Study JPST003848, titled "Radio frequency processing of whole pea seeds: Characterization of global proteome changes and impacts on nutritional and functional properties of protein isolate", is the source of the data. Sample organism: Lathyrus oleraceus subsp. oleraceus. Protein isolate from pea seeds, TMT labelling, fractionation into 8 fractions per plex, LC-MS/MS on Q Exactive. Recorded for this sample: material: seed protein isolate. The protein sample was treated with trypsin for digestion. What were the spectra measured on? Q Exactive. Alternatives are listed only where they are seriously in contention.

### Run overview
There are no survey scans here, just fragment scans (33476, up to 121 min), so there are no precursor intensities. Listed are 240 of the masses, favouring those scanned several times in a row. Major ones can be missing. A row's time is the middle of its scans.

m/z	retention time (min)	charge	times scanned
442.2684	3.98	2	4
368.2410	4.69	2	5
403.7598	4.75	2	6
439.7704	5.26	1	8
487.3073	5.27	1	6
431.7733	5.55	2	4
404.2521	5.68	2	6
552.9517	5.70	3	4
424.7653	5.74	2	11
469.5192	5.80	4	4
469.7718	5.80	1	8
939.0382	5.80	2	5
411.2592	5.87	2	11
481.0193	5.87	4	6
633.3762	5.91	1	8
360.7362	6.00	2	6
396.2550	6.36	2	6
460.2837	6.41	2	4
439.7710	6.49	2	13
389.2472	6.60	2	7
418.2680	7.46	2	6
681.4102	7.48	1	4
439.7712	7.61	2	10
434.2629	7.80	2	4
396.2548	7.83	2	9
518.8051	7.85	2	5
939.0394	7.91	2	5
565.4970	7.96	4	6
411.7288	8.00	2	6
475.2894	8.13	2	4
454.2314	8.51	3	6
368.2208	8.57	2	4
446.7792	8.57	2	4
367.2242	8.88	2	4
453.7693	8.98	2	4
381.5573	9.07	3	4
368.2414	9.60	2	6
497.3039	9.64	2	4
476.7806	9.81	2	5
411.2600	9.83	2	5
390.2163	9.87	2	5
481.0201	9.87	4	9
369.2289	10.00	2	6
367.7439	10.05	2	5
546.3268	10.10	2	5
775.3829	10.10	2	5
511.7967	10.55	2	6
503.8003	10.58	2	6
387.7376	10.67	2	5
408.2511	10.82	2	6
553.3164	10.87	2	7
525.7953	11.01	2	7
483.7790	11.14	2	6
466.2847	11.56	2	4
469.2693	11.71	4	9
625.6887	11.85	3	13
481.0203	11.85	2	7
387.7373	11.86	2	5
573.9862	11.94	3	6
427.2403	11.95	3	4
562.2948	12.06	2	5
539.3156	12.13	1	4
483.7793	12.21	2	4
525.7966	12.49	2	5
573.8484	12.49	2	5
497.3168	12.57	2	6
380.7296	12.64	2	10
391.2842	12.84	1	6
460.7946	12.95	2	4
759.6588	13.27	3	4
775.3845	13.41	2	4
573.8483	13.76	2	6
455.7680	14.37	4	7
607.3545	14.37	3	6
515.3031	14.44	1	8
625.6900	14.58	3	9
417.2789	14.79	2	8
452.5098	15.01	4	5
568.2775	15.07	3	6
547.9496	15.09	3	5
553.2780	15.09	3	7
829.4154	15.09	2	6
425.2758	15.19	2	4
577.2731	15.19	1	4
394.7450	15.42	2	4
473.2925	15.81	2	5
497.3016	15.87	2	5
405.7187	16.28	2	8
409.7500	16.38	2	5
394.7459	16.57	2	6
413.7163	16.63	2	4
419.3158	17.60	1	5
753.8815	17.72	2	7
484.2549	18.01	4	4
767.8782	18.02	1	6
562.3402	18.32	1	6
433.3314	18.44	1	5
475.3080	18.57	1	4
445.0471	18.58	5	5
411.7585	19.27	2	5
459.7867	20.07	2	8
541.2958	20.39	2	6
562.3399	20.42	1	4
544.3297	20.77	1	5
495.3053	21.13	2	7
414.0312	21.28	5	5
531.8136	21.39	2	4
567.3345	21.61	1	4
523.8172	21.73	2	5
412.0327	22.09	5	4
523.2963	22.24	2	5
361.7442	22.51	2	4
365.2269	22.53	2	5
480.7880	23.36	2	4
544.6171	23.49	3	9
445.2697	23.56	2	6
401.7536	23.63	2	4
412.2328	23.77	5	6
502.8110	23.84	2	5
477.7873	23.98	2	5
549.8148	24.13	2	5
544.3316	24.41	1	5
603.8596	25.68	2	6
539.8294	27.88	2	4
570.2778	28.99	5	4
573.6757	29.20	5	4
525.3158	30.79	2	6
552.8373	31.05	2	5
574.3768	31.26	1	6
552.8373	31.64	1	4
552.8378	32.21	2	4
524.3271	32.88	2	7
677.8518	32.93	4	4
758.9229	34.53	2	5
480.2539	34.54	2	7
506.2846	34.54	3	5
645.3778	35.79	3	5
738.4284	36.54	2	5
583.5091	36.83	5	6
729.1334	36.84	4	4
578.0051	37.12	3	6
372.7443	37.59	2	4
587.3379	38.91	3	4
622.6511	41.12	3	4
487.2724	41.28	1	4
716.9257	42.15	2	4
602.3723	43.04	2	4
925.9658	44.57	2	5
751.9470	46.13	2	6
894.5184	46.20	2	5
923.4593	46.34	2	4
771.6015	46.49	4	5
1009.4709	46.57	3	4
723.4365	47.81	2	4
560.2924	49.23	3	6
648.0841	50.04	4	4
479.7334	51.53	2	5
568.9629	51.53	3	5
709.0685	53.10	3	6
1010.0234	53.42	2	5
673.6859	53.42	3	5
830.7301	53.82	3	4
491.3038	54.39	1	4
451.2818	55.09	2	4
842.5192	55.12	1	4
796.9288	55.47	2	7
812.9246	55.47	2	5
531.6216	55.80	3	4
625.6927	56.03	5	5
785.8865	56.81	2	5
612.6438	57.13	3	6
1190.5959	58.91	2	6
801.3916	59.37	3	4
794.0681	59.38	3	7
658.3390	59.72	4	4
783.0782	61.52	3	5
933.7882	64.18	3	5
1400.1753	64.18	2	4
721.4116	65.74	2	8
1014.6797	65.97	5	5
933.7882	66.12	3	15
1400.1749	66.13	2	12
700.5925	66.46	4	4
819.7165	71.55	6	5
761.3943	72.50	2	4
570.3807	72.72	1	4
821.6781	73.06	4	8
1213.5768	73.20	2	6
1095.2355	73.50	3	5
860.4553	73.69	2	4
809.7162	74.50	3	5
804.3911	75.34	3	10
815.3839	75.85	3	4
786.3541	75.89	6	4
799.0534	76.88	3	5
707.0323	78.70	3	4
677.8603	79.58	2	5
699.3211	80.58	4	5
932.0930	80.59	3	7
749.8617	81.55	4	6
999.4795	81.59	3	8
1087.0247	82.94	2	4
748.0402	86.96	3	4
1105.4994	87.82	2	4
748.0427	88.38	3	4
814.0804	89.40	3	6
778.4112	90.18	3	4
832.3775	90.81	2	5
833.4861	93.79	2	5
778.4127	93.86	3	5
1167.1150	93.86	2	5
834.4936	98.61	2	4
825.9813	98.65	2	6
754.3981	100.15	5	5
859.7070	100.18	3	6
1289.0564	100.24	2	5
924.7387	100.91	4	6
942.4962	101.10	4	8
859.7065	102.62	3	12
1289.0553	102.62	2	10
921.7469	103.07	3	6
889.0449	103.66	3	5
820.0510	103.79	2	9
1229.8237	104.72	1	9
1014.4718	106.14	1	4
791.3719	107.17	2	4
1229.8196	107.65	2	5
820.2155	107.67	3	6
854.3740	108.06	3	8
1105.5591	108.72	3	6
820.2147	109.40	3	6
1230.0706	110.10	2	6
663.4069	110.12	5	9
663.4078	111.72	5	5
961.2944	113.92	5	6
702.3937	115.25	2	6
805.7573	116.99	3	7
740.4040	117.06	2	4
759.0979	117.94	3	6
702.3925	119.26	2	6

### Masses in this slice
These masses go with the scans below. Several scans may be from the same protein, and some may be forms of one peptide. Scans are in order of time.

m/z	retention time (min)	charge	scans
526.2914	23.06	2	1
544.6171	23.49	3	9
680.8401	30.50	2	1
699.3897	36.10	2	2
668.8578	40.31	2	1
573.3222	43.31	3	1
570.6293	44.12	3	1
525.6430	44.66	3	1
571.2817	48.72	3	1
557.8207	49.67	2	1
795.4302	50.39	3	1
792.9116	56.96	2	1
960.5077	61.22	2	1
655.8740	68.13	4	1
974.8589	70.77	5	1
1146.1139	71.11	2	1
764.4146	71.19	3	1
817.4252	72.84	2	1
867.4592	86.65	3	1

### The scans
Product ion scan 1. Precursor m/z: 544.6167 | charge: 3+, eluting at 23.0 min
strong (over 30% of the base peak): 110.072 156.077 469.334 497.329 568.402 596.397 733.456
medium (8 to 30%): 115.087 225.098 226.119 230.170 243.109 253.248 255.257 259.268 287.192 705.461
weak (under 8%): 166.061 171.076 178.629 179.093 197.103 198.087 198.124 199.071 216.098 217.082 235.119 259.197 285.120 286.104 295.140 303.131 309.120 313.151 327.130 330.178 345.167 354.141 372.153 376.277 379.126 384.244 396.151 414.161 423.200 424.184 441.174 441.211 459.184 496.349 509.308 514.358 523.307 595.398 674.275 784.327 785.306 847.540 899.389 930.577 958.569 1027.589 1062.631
Best candidate: [+229.1629]-GPLVHPQSQSQ[+0.9840]SH
Certainty: very strong
Also possible: none
Peaks accounted for: 110.072: imm. H; 156.077: y1; 198.087: int(QS-H2O); 198.124: int(PQ-CO); 199.071: int(SQ[+0.9840]-H2O); 216.098: int(QS); 217.082: int(SQ[+0.9840]); 225.098: y2-H2O; 226.119: int(PQ); 230.170: tag ion; 235.119: int(HP); 243.109: y2; 259.197: a1; 285.120: y5-H2O 2+; 287.192: b1; 295.140: int(PQS-H2O); 303.131: int(SQS); 313.151: int(PQS); 354.141: y3-H2O; 372.153: y3; 384.244: b2; 441.174: y4-H2O; 441.211: int(PQSQ); 459.184: y4; 469.334: a3; 497.329: b3; 523.307: b8 2+; 568.402: a4; 596.397: b4; 674.275: y6; 705.461: a5; 733.456: b5; 784.327: y7-H2O; 785.306: y7-NH3; 899.389: y8; 930.577: a7; 958.569: b7; 1027.589: b8-H2O

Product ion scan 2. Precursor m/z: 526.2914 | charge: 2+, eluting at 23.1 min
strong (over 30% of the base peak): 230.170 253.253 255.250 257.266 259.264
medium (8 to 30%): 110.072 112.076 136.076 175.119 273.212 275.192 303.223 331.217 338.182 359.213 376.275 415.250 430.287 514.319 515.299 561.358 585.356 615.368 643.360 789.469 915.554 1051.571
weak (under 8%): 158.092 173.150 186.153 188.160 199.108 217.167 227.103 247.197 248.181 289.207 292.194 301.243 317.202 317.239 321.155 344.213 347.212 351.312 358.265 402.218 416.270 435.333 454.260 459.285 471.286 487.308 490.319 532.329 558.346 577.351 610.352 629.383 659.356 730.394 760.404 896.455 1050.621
Best candidate: [+229.1629]-NAVAEYR
Certainty: moderate
Also possible: none
Peaks accounted for: 136.076: imm. Y; 158.092: y1-NH3; 175.119: y1; 230.170: tag ion; 321.155: y2-NH3; 338.182: y2; 344.213: b1; 415.250: b2; 514.319: b3; 585.356: b4; 1051.571: precursor

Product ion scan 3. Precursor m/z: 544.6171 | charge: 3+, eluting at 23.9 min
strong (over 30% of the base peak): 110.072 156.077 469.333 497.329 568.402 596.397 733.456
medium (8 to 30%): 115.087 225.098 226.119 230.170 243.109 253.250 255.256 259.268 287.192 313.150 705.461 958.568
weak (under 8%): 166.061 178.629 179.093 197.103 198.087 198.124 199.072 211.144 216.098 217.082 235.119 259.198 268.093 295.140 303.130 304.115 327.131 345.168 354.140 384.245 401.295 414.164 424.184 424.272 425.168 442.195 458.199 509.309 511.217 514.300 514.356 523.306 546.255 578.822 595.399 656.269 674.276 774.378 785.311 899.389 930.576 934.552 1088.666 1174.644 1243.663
Same precursor as scan 1. A modification may sit on another residue here, which would move the fragments between the two sites. Recurring here: scan 1's b4, b5, b7, b8 2+, y1, y2, y6 and y8.
Best candidate: [+229.1629]-GPLVHPQSQ[+0.9840]SQSH
Certainty: very strong
Also possible: none
Peaks accounted for: 110.072: imm. H; 156.077: y1; 198.087: int(QS-H2O); 198.124: int(PQ-CO); 199.072: int(SQ[+0.9840]-H2O); 211.144: int(PL); 216.098: int(QS); 217.082: int(SQ[+0.9840]); 225.098: y2-H2O; 226.119: int(PQ); 230.170: tag ion; 235.119: int(HP); 243.109: y2; 259.198: a1; 287.192: b1; 295.140: int(PQS-H2O); 303.130: int(SQS); 304.115: int(SQ[+0.9840]S); 313.150: int(PQS); 354.140: y3-NH3; 384.245: b2; 442.195: int(PQSQ[+0.9840]); 458.199: y4; 469.333: a3; 497.329: b3; 514.300: b8-H2O 2+; 523.306: b8 2+; 568.402: a4; 578.822: b9-H2O 2+; 596.397: b4; 656.269: y6-H2O; 674.276: y6; 705.461: a5; 733.456: b5; 785.311: y7-NH3; 899.389: y8; 930.576: a7; 958.568: b7; 1174.644: b9; 1243.663: b10-H2O

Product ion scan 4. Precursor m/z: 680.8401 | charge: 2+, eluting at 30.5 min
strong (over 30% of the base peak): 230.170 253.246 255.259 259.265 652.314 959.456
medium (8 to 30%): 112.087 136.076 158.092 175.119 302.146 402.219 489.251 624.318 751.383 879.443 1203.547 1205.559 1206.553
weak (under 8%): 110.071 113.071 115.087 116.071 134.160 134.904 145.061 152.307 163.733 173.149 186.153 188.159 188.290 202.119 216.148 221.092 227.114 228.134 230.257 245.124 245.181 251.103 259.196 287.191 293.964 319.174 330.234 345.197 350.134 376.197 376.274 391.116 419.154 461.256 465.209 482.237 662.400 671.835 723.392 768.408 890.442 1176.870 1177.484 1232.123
Best candidate: [+229.1629]-GDSYVQYGSR
Certainty: very strong
Also possible: none
Peaks accounted for: 112.087: imm. R-NH3; 136.076: imm. Y; 158.092: y1-NH3; 175.119: y1; 230.170: tag ion; 245.124: y2-NH3; 259.196: a1; 287.191: b1; 302.146: y3-NH3; 319.174: y3; 402.219: b2; 461.256: a3; 465.209: y4-NH3; 482.237: y4; 489.251: b3; 624.318: a4; 652.314: b4; 671.835: precursor-H2O 2+; 723.392: a5; 751.383: b5; 879.443: b6; 959.456: y8

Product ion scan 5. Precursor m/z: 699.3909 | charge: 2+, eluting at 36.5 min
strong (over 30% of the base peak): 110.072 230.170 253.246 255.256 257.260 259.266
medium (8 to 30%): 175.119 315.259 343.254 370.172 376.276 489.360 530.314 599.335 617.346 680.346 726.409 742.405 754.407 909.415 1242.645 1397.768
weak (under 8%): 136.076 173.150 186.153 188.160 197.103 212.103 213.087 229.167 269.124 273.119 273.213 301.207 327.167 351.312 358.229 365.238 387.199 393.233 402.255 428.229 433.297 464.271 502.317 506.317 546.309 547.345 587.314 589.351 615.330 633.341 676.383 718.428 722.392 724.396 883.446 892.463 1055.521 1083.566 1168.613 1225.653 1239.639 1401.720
Best candidate: [+229.1629]-IYTDENGK[+229.1629]
Certainty: strong
Also possible: none
Peaks accounted for: 136.076: imm. Y; 230.170: tag ion; 315.259: a1; 343.254: b1; 376.276: y1; 433.297: y2; 506.317: b2; 530.314: y3-NH3; 547.345: y3; 589.351: b3-H2O; 676.383: y4; 722.392: b4; 892.463: y6; 1055.521: y7; 1397.768: precursor

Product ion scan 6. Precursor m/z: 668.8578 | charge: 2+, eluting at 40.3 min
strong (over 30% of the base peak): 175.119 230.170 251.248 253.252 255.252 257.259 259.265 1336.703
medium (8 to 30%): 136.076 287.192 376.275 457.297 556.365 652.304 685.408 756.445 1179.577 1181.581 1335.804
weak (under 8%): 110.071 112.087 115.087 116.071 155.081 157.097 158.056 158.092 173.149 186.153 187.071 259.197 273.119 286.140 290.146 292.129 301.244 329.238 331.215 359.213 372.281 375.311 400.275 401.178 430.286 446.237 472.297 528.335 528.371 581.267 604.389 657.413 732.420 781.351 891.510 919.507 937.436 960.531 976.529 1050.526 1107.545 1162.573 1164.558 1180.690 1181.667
Best candidate: [+229.1629]-GLGVEAYGADR
Certainty: very strong
Also possible: none
Peaks accounted for: 112.087: imm. R-NH3; 136.076: imm. Y; 158.092: y1-NH3; 175.119: y1; 230.170: tag ion; 259.197: a1; 273.119: y2-NH3; 286.140: int(GVE); 287.192: b1; 290.146: y2; 292.129: int(AYG); 372.281: a2; 400.275: b2; 401.178: y4-NH3; 457.297: b3; 528.371: a4; 556.365: b4; 581.267: y5; 652.304: y6; 657.413: a5; 685.408: b5; 756.445: b6; 781.351: y7; 891.510: a7; 919.507: b7; 937.436: y9; 976.529: b8; 1050.526: y10; 1336.703: precursor

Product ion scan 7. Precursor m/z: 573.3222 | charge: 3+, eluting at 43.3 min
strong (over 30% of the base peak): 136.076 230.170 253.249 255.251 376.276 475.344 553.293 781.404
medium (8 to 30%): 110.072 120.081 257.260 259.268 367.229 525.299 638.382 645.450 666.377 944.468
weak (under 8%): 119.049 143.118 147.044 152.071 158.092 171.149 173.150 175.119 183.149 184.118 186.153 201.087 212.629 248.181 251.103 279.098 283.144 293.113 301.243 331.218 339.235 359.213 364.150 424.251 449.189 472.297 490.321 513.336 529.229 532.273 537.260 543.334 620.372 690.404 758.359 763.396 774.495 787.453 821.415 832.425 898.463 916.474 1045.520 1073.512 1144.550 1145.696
Best candidate: [+229.1629]-HGEIDYEAVVK[+229.1629]
Certainty: very strong
Also possible: none
Peaks accounted for: 110.072: imm. H; 136.076: imm. Y; 184.118: b1 2+; 201.087: int(EA); 212.629: b2 2+; 230.170: tag ion; 251.103: int(DY-CO); 279.098: int(DY); 293.113: int(YE); 339.235: a1; 364.150: int(YEA); 367.229: b1; 376.276: y1; 424.251: b2; 475.344: y2; 525.299: a3; 537.260: b7 2+; 553.293: b3; 638.382: a4; 645.450: y4; 666.377: b4; 763.396: b5-H2O; 774.495: y5; 781.404: b5; 916.474: a6; 944.468: b6; 1045.520: a7; 1073.512: b7; 1144.550: b8

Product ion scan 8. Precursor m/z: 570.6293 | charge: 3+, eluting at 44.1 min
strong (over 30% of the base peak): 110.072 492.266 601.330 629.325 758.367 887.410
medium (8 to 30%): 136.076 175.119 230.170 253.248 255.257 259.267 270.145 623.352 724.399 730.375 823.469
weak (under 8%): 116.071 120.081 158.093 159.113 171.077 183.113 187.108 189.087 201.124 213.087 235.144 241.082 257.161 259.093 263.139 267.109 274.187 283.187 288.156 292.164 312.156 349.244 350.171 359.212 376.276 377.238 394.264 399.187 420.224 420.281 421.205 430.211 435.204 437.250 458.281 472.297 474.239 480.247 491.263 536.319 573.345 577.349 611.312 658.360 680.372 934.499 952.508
Best candidate: [+229.1629]-FDHEEVTSVYVR
Certainty: very strong
Also possible: none
Peaks accounted for: 110.072: imm. H; 120.081: imm. F; 136.076: imm. Y; 158.093: y1-NH3; 159.113: int(SV-CO); 171.077: int(TS-H2O); 175.119: y1; 183.113: int(VT-H2O); 187.108: int(SV); 189.087: int(TS); 201.124: int(VT); 230.170: tag ion; 235.144: int(VY-CO); 241.082: int(EE-H2O); 257.161: y2-NH3; 259.093: int(EE); 263.139: int(VY); 267.109: int(HE); 270.145: int(VTS-H2O); 274.187: y2; 288.156: int(VTS); 349.244: a1; 350.171: int(SVY); 377.238: b1; 420.224: y3-NH3; 435.204: b5-H2O 2+; 437.250: y3; 492.266: b2; 536.319: y4; 601.330: a3; 611.312: b3-H2O; 623.352: y5; 629.325: b3; 724.399: y6; 730.375: a4; 758.367: b4; 823.469: y7; 887.410: b5; 934.499: y8-H2O; 952.508: y8

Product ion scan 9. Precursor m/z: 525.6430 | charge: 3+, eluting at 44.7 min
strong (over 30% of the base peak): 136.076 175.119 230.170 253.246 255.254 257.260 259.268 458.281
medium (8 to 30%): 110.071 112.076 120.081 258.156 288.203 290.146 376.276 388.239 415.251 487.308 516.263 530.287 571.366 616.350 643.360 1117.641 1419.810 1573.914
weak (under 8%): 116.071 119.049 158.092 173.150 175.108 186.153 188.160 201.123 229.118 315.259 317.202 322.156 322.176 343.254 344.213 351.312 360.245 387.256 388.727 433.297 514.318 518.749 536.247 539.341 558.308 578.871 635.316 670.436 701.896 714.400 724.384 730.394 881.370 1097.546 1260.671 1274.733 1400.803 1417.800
Best candidate: [+229.1629]-IDIVEK[+229.1629]EDR
Certainty: very strong
Also possible: none
Peaks accounted for: 158.092: y1-NH3; 175.119: y1; 230.170: tag ion; 290.146: y2; 315.259: a1; 343.254: b1; 388.727: y4 2+; 458.281: b2; 571.366: b3; 578.871: b6 2+; 670.436: b4; 1117.641: y7; 1400.803: b8

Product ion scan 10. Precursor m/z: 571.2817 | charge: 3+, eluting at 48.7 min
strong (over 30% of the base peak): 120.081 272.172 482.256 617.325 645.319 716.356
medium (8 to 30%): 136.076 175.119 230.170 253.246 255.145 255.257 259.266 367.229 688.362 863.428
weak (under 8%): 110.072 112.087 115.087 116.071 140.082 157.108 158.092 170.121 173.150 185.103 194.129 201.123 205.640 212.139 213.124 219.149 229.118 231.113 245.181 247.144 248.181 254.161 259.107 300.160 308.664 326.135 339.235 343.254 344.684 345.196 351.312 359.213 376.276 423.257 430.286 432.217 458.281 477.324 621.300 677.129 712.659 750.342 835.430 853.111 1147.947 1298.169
Best candidate: [+229.1629]-HDYAFVEFSDPR
Certainty: very strong
Also possible: none
Peaks accounted for: 110.072: imm. H; 112.087: imm. R-NH3; 120.081: imm. F; 136.076: imm. Y; 157.108: y1-H2O; 158.092: y1-NH3; 175.119: y1; 201.123: int(VE-CO); 219.149: int(FV-CO); 229.118: int(VE); 230.170: tag ion; 247.144: int(FV); 254.161: y2-H2O; 255.145: y2-NH3; 272.172: y2; 339.235: a1; 367.229: b1; 432.217: b5 2+; 482.256: b2; 617.325: a3; 621.300: y5; 645.319: b3; 688.362: a4; 716.356: b4; 750.342: y6; 835.430: a5; 863.428: b5

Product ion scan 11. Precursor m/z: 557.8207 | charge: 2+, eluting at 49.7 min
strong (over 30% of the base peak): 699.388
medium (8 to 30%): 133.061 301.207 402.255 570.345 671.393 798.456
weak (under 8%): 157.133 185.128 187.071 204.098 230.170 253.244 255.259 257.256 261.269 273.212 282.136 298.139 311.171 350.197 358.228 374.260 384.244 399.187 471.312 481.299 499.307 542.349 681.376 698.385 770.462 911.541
Best candidate: [+229.1629]-ATPAEVLAN
Certainty: very strong
Also possible: none
Peaks accounted for: 133.061: y1; 157.133: int(LA-CO); 185.128: int(LA); 187.071: y2-NH3; 204.098: y2; 230.170: tag ion; 273.212: a1; 298.139: int(PAE); 301.207: b1; 374.260: a2; 384.244: b2-H2O; 399.187: int(TPAE); 402.255: b2; 471.312: a3; 481.299: b3-H2O; 499.307: b3; 542.349: a4; 570.345: b4; 671.393: a5; 681.376: b5-H2O; 699.388: b5; 770.462: a6; 798.456: b6; 911.541: b7

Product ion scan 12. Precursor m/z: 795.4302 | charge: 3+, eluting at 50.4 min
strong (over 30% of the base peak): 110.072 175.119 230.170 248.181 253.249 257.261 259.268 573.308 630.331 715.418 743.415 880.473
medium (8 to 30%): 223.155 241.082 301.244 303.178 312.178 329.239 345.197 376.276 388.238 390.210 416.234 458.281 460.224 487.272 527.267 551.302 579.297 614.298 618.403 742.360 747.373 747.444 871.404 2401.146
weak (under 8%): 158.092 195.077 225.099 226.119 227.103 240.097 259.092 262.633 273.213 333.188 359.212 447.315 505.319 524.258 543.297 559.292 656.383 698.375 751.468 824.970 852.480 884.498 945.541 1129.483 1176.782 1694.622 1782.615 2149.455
Best candidate: [+229.1629]-DDVTSPGGTTIAGVHELEK[+229.1629]
Certainty: strong
Also possible: none
Peaks accounted for: 110.072: imm. H; 230.170: tag ion; 345.197: b1; 376.276: y1; 460.224: b2; 505.319: y2; 559.292: b3; 618.403: y3; 747.373: b5; 747.444: y4; 884.498: y5

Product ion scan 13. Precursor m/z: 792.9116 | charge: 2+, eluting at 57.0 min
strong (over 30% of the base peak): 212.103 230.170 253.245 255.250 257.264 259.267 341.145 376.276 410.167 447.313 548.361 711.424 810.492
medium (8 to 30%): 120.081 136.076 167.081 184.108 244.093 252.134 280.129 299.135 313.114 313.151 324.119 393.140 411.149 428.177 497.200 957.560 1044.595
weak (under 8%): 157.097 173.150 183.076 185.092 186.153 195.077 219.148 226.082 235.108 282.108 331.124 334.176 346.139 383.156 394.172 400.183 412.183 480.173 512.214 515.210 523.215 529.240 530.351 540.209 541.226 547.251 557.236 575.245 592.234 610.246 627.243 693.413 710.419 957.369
Best candidate: [+42.0106]-ASPNESFVYTAK[+229.1629]
Certainty: very strong
Also possible: none
Peaks accounted for: 120.081: imm. F; 136.076: imm. Y; 183.076: b2-H2O; 230.170: tag ion; 280.129: b3-H2O; 299.135: int(SPN); 313.114: int(NES-H2O); 331.124: int(NES); 334.176: int(SFV); 341.145: int(PNE); 376.276: y1; 394.172: b4-H2O; 412.183: b4; 428.177: int(SPNE); 447.313: y2; 523.215: b5-H2O; 530.351: y3-H2O; 541.226: b5; 548.361: y3; 575.245: int(PNESF); 610.246: b6-H2O; 693.413: y4-H2O; 711.424: y4; 810.492: y5; 957.560: y6; 1044.595: y7

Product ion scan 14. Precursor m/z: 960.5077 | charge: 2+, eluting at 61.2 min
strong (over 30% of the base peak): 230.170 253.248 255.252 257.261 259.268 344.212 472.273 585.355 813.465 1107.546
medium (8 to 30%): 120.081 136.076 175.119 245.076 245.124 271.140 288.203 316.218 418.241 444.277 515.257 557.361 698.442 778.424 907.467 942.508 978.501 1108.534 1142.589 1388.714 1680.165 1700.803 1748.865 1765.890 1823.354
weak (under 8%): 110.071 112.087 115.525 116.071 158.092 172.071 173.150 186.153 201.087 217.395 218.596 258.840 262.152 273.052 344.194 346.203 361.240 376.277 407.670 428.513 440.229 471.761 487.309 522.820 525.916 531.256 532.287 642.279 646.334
Best candidate: [+229.1629]-NQLIDEAEFVNGVSR
Certainty: very strong
Also possible: none
Peaks accounted for: 112.087: imm. R-NH3; 120.081: imm. F; 158.092: y1-NH3; 172.071: int(NG); 175.119: y1; 201.087: int(EA); 230.170: tag ion; 245.076: int(DE); 245.124: y2-NH3; 262.152: y2; 271.140: int(VNG); 316.218: a1; 344.194: y3-NH3; 344.212: b1; 418.241: y4; 444.277: a2; 472.273: b2; 515.257: y5-NH3; 532.287: y5; 557.361: a3; 585.355: b3; 698.442: b4; 778.424: y7; 813.465: b5; 907.467: y8; 942.508: b6; 978.501: y9; 1107.546: y10; 1142.589: b8; 1388.714: b10

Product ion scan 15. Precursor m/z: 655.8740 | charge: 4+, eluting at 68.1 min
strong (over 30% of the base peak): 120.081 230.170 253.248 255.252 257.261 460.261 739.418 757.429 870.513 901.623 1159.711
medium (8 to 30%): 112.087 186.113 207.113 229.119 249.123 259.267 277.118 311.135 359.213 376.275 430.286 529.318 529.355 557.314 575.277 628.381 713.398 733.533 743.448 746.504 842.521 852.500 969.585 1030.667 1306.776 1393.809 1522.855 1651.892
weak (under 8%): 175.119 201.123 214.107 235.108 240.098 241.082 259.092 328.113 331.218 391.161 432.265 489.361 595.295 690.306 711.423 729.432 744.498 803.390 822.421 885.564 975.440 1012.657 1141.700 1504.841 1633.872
Best candidate: [+229.1629]-ETPVTLVEESFEEPAK[+229.1629]K[+229.1629]
Certainty: very strong
Also possible: none
Peaks accounted for: 120.081: imm. F; 201.123: int(VT); 207.113: int(SF-CO); 229.119: int(VE); 230.170: tag ion; 235.108: int(SF); 241.082: int(EE-H2O); 249.123: int(FE-CO); 259.092: int(EE); 277.118: int(FE); 331.218: a1; 359.213: b1; 376.275: y1; 432.265: a2; 460.261: b2; 529.318: a3; 557.314: b3; 729.432: a5; 733.533: y2; 739.418: b5-H2O; 757.429: b5; 842.521: a6; 852.500: b6-H2O; 870.513: b6; 901.623: y4; 969.585: b7; 1012.657: y5-H2O; 1030.667: y5; 1141.700: y6-H2O; 1159.711: y6; 1306.776: y7; 1393.809: y8; 1504.841: y9-H2O; 1522.855: y9; 1633.872: y10-H2O; 1651.892: y10

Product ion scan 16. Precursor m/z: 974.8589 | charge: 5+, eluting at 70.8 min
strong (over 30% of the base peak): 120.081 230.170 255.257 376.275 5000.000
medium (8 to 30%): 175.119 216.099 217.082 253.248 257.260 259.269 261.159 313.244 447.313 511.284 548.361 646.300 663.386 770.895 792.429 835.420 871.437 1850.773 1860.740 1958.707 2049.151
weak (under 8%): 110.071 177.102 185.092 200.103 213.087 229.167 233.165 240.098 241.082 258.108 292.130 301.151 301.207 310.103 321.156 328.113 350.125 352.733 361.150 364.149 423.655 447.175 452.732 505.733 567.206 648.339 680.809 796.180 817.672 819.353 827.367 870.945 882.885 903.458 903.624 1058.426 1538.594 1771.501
Best candidate: [+229.1629]-SGHHQQEEESEEQNEGNSVLSGVSSEFLAQTFNTEEDTAK[+229.1629] with an M+3 precursor
Certainty: moderate
Also possible: none
Peaks accounted for: 110.071: imm. H; 120.081: imm. F; 230.170: tag ion; 301.151: int(NSV); 364.149: int(SEF); 376.275: y1; 447.313: y2; 452.732: b6 2+; 511.284: b3; 548.361: y3; 646.300: b9 2+; 648.339: b4; 663.386: y4; 680.809: b10-H2O 2+; 792.429: y5; 882.885: b13 2+; 903.458: y6-H2O

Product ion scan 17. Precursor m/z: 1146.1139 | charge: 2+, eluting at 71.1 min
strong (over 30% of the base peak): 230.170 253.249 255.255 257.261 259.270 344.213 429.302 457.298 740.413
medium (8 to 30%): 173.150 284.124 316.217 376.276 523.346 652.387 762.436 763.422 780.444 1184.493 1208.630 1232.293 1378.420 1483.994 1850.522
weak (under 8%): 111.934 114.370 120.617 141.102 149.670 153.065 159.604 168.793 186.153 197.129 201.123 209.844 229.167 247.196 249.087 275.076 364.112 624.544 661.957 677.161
Best candidate: [+229.1629]-NLPADITEAEIDQEFK[+229.1629]
Certainty: very strong
Also possible: none
Peaks accounted for: 230.170: tag ion; 284.124: int(PAD); 316.217: a1; 344.213: b1; 376.276: y1; 429.302: a2; 457.298: b2; 523.346: y2; 652.387: y3; 740.413: b5; 762.436: y4-H2O; 763.422: y4-NH3; 780.444: y4; 1208.630: y8

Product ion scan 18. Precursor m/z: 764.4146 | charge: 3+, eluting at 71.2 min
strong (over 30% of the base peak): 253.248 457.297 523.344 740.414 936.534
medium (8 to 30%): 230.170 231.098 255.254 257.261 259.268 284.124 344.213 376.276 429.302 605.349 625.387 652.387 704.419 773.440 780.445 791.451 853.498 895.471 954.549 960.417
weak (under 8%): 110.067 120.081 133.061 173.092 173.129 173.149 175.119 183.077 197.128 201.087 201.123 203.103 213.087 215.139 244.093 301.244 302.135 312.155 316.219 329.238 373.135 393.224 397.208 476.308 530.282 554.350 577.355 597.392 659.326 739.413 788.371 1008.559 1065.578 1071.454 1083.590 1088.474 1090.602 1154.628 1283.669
Same neutral mass as scan 17, at another charge and at about the same time. Shared peaks include scan 17's b1, b2, b5, y1, y2, y3 and y4.
Best candidate: [+229.1629]-NLPADITEAEIDQEFK[+229.1629]
Certainty: very strong
Also possible: none
Peaks accounted for: 120.081: imm. F; 173.092: int(EA-CO); 183.077: int(EA-H2O); 197.128: int(IT-H2O); 201.087: int(EA); 203.103: int(TE-CO); 213.087: int(TE-H2O); 215.139: int(IT); 230.170: tag ion; 231.098: int(TE); 244.093: int(DQ); 284.124: int(PAD); 302.135: int(TEA); 316.219: a1; 344.213: b1; 373.135: int(DQE); 376.276: y1; 397.208: int(LPAD); 429.302: a2; 457.297: b2; 523.344: y2; 554.350: b3; 597.392: a4; 625.387: b4; 652.387: y3; 740.414: b5; 780.445: y4; 853.498: b6; 895.471: y5; 936.534: b7-H2O; 954.549: b7; 1008.559: y6; 1065.578: b8-H2O; 1083.590: b8; 1154.628: b9; 1283.669: b10
Probable second peptide in the scan: [+229.1629]-VFEVSLADLQGDEEHAFR (3+), giving 175.119: y1; 393.224: y3; 476.308: b2; 530.282: y4; 605.349: b3; 659.326: y5; 704.419: b4; 788.371: y6; 791.451: b5; 960.417: y8; 1088.474: y9; 1090.602: b8

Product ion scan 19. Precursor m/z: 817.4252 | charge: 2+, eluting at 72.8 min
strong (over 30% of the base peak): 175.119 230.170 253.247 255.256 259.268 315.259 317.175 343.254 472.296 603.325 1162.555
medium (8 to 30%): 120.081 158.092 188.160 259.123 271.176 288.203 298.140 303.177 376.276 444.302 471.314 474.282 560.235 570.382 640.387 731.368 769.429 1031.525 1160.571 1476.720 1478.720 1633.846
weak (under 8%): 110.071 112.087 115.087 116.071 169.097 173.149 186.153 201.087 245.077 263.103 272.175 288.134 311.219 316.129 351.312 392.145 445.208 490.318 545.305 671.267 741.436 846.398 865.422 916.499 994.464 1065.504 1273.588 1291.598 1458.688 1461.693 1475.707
Best candidate: [+229.1629]-LEPAEFDEWIR
Certainty: very strong
Also possible: none
Peaks accounted for: 112.087: imm. R-NH3; 120.081: imm. F; 158.092: y1-NH3; 169.097: int(PA); 175.119: y1; 201.087: int(AE); 230.170: tag ion; 245.077: int(DE); 263.103: int(FD); 271.176: y2-NH3; 288.134: int(EW-CO); 288.203: y2; 298.140: int(EPA); 315.259: a1; 316.129: int(EW); 343.254: b1; 392.145: int(EFD); 444.302: a2; 445.208: int(PAEF); 472.296: b2; 474.282: y3; 560.235: int(PAEFD); 603.325: y4; 640.387: b4; 741.436: a5; 769.429: b5; 865.422: y6; 916.499: b6; 994.464: y7; 1031.525: b7; 1065.504: y8; 1160.571: b8; 1162.555: y9; 1273.588: y10-H2O; 1291.598: y10; 1633.846: precursor

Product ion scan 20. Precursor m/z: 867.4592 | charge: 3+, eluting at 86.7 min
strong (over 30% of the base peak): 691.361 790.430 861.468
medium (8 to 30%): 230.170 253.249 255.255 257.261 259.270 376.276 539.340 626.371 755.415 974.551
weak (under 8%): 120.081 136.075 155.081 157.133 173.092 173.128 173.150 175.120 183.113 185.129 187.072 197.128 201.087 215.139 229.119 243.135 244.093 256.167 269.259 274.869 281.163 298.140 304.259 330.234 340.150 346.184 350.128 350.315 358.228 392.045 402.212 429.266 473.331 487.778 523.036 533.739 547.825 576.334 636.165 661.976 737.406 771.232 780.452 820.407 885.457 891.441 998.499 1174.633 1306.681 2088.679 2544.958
Best candidate: [+229.1629]-QAFDVAIAELDSLNEESYK[+229.1629]
Certainty: very strong
Also possible: none
Peaks accounted for: 120.081: imm. F; 136.075: imm. Y; 157.133: int(AI-CO); 173.092: int(AE-CO); 185.129: int(AI); 201.087: int(AE); 215.139: int(EL-CO); 229.119: int(LD); 230.170: tag ion; 243.135: int(EL); 244.093: int(NE); 256.167: int(AIA); 330.234: a1; 358.228: b1; 376.276: y1; 429.266: b2; 539.340: y2; 576.334: b3; 626.371: y3; 691.361: b4; 737.406: y4-H2O; 755.415: y4; 790.430: b5; 861.468: b6; 974.551: b7; 998.499: y6; 1174.633: b9

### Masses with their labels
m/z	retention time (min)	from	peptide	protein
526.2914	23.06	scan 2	[+229.1629]-NAVAEYR (uncertain)	26S proteasome regulatory subunit S10B B (A0A9D4WJW7), if the peptide is right
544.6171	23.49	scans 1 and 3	[+229.1629]-GPLVHPQSQSQ[+0.9840]SH	LEGK
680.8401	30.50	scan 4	[+229.1629]-GDSYVQYGSR	G3BP-like protein (A0A9D5AY48)
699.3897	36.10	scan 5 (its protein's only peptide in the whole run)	[+229.1629]-IYTDENGK[+229.1629]	Transcription initiation factor TFIID subunit 15b (A0A9D5AI85) (rests on one peptide)
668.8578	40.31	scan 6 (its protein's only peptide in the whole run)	[+229.1629]-GLGVEAYGADR	Pyruvate dehydrogenase E1 component subunit alpha (A0A9D5AV12) (rests on one peptide)
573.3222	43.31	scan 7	[+229.1629]-HGEIDYEAVVK[+229.1629]	26S proteasome regulatory subunit S10B B (A0A9D4WJW7)
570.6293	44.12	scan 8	[+229.1629]-FDHEEVTSVYVR	G3BP-like protein (A0A9D5AY48)
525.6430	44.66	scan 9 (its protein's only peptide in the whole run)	[+229.1629]-IDIVEK[+229.1629]EDR	Saposin B-type domain-containing protein (A0A9D4YM86) (rests on one peptide)
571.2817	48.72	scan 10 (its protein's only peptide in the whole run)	[+229.1629]-HDYAFVEFSDPR	Arginine/serine-rich splicing factor (A0A9D5AXV7) (rests on one peptide)
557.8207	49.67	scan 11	[+229.1629]-ATPAEVLAN	LEGK
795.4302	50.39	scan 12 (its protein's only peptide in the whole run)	[+229.1629]-DDVTSPGGTTIAGVHELEK[+229.1629]	PROC (rests on one peptide)
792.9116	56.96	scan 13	[+42.0106]-ASPNESFVYTAK[+229.1629]	14-3-3-like protein GF14-C (A0A9D5H057)
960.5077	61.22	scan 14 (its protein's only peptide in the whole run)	[+229.1629]-NQLIDEAEFVNGVSR	EF-hand domain-containing protein (A0A9D4X2A1) (rests on one peptide)
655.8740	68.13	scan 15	[+229.1629]-ETPVTLVEESFEEPAK[+229.1629]K[+229.1629]	G3BP-like protein (A0A9D5AY48)
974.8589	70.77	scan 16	[+229.1629]-SGHHQQEEESEEQNEGNSVLSGVSSEFLAQTFNTEEDTAK[+229.1629] with an M+3 precursor (uncertain)	LEGK, if the peptide is right
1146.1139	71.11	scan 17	[+229.1629]-NLPADITEAEIDQEFK[+229.1629]	G3BP-like protein (A0A9D5AY48)
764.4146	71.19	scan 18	[+229.1629]-NLPADITEAEIDQEFK[+229.1629]	G3BP-like protein (A0A9D5AY48)
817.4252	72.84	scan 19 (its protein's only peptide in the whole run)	[+229.1629]-LEPAEFDEWIR	Calcium-binding protein cml13 (A0A9D5B8R2) (rests on one peptide)
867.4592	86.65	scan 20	[+229.1629]-QAFDVAIAELDSLNEESYK[+229.1629]	14-3-3-like protein GF14-C (A0A9D5H057)

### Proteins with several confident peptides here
- Scans 1, 3 and 11: 2 peptides of Legumin K (LEGK, P05693). These scans cover residues 311-319 and 338-350 of its 350 residues. Scan 16 may belong here too.
- Scans 4, 8, 15, 17 and 18: 4 peptides of G3BP-like protein (KIW84_031958, A0A9D5AY48). These scans cover residues 229-245, 321-348 and 453-462 of its 462 residues.
- Scans 13 and 20: 2 peptides of 14-3-3-like protein GF14-C (KIW84_015278, A0A9D5H057). These scans cover residues 2-13 and 197-215 of its 263 residues.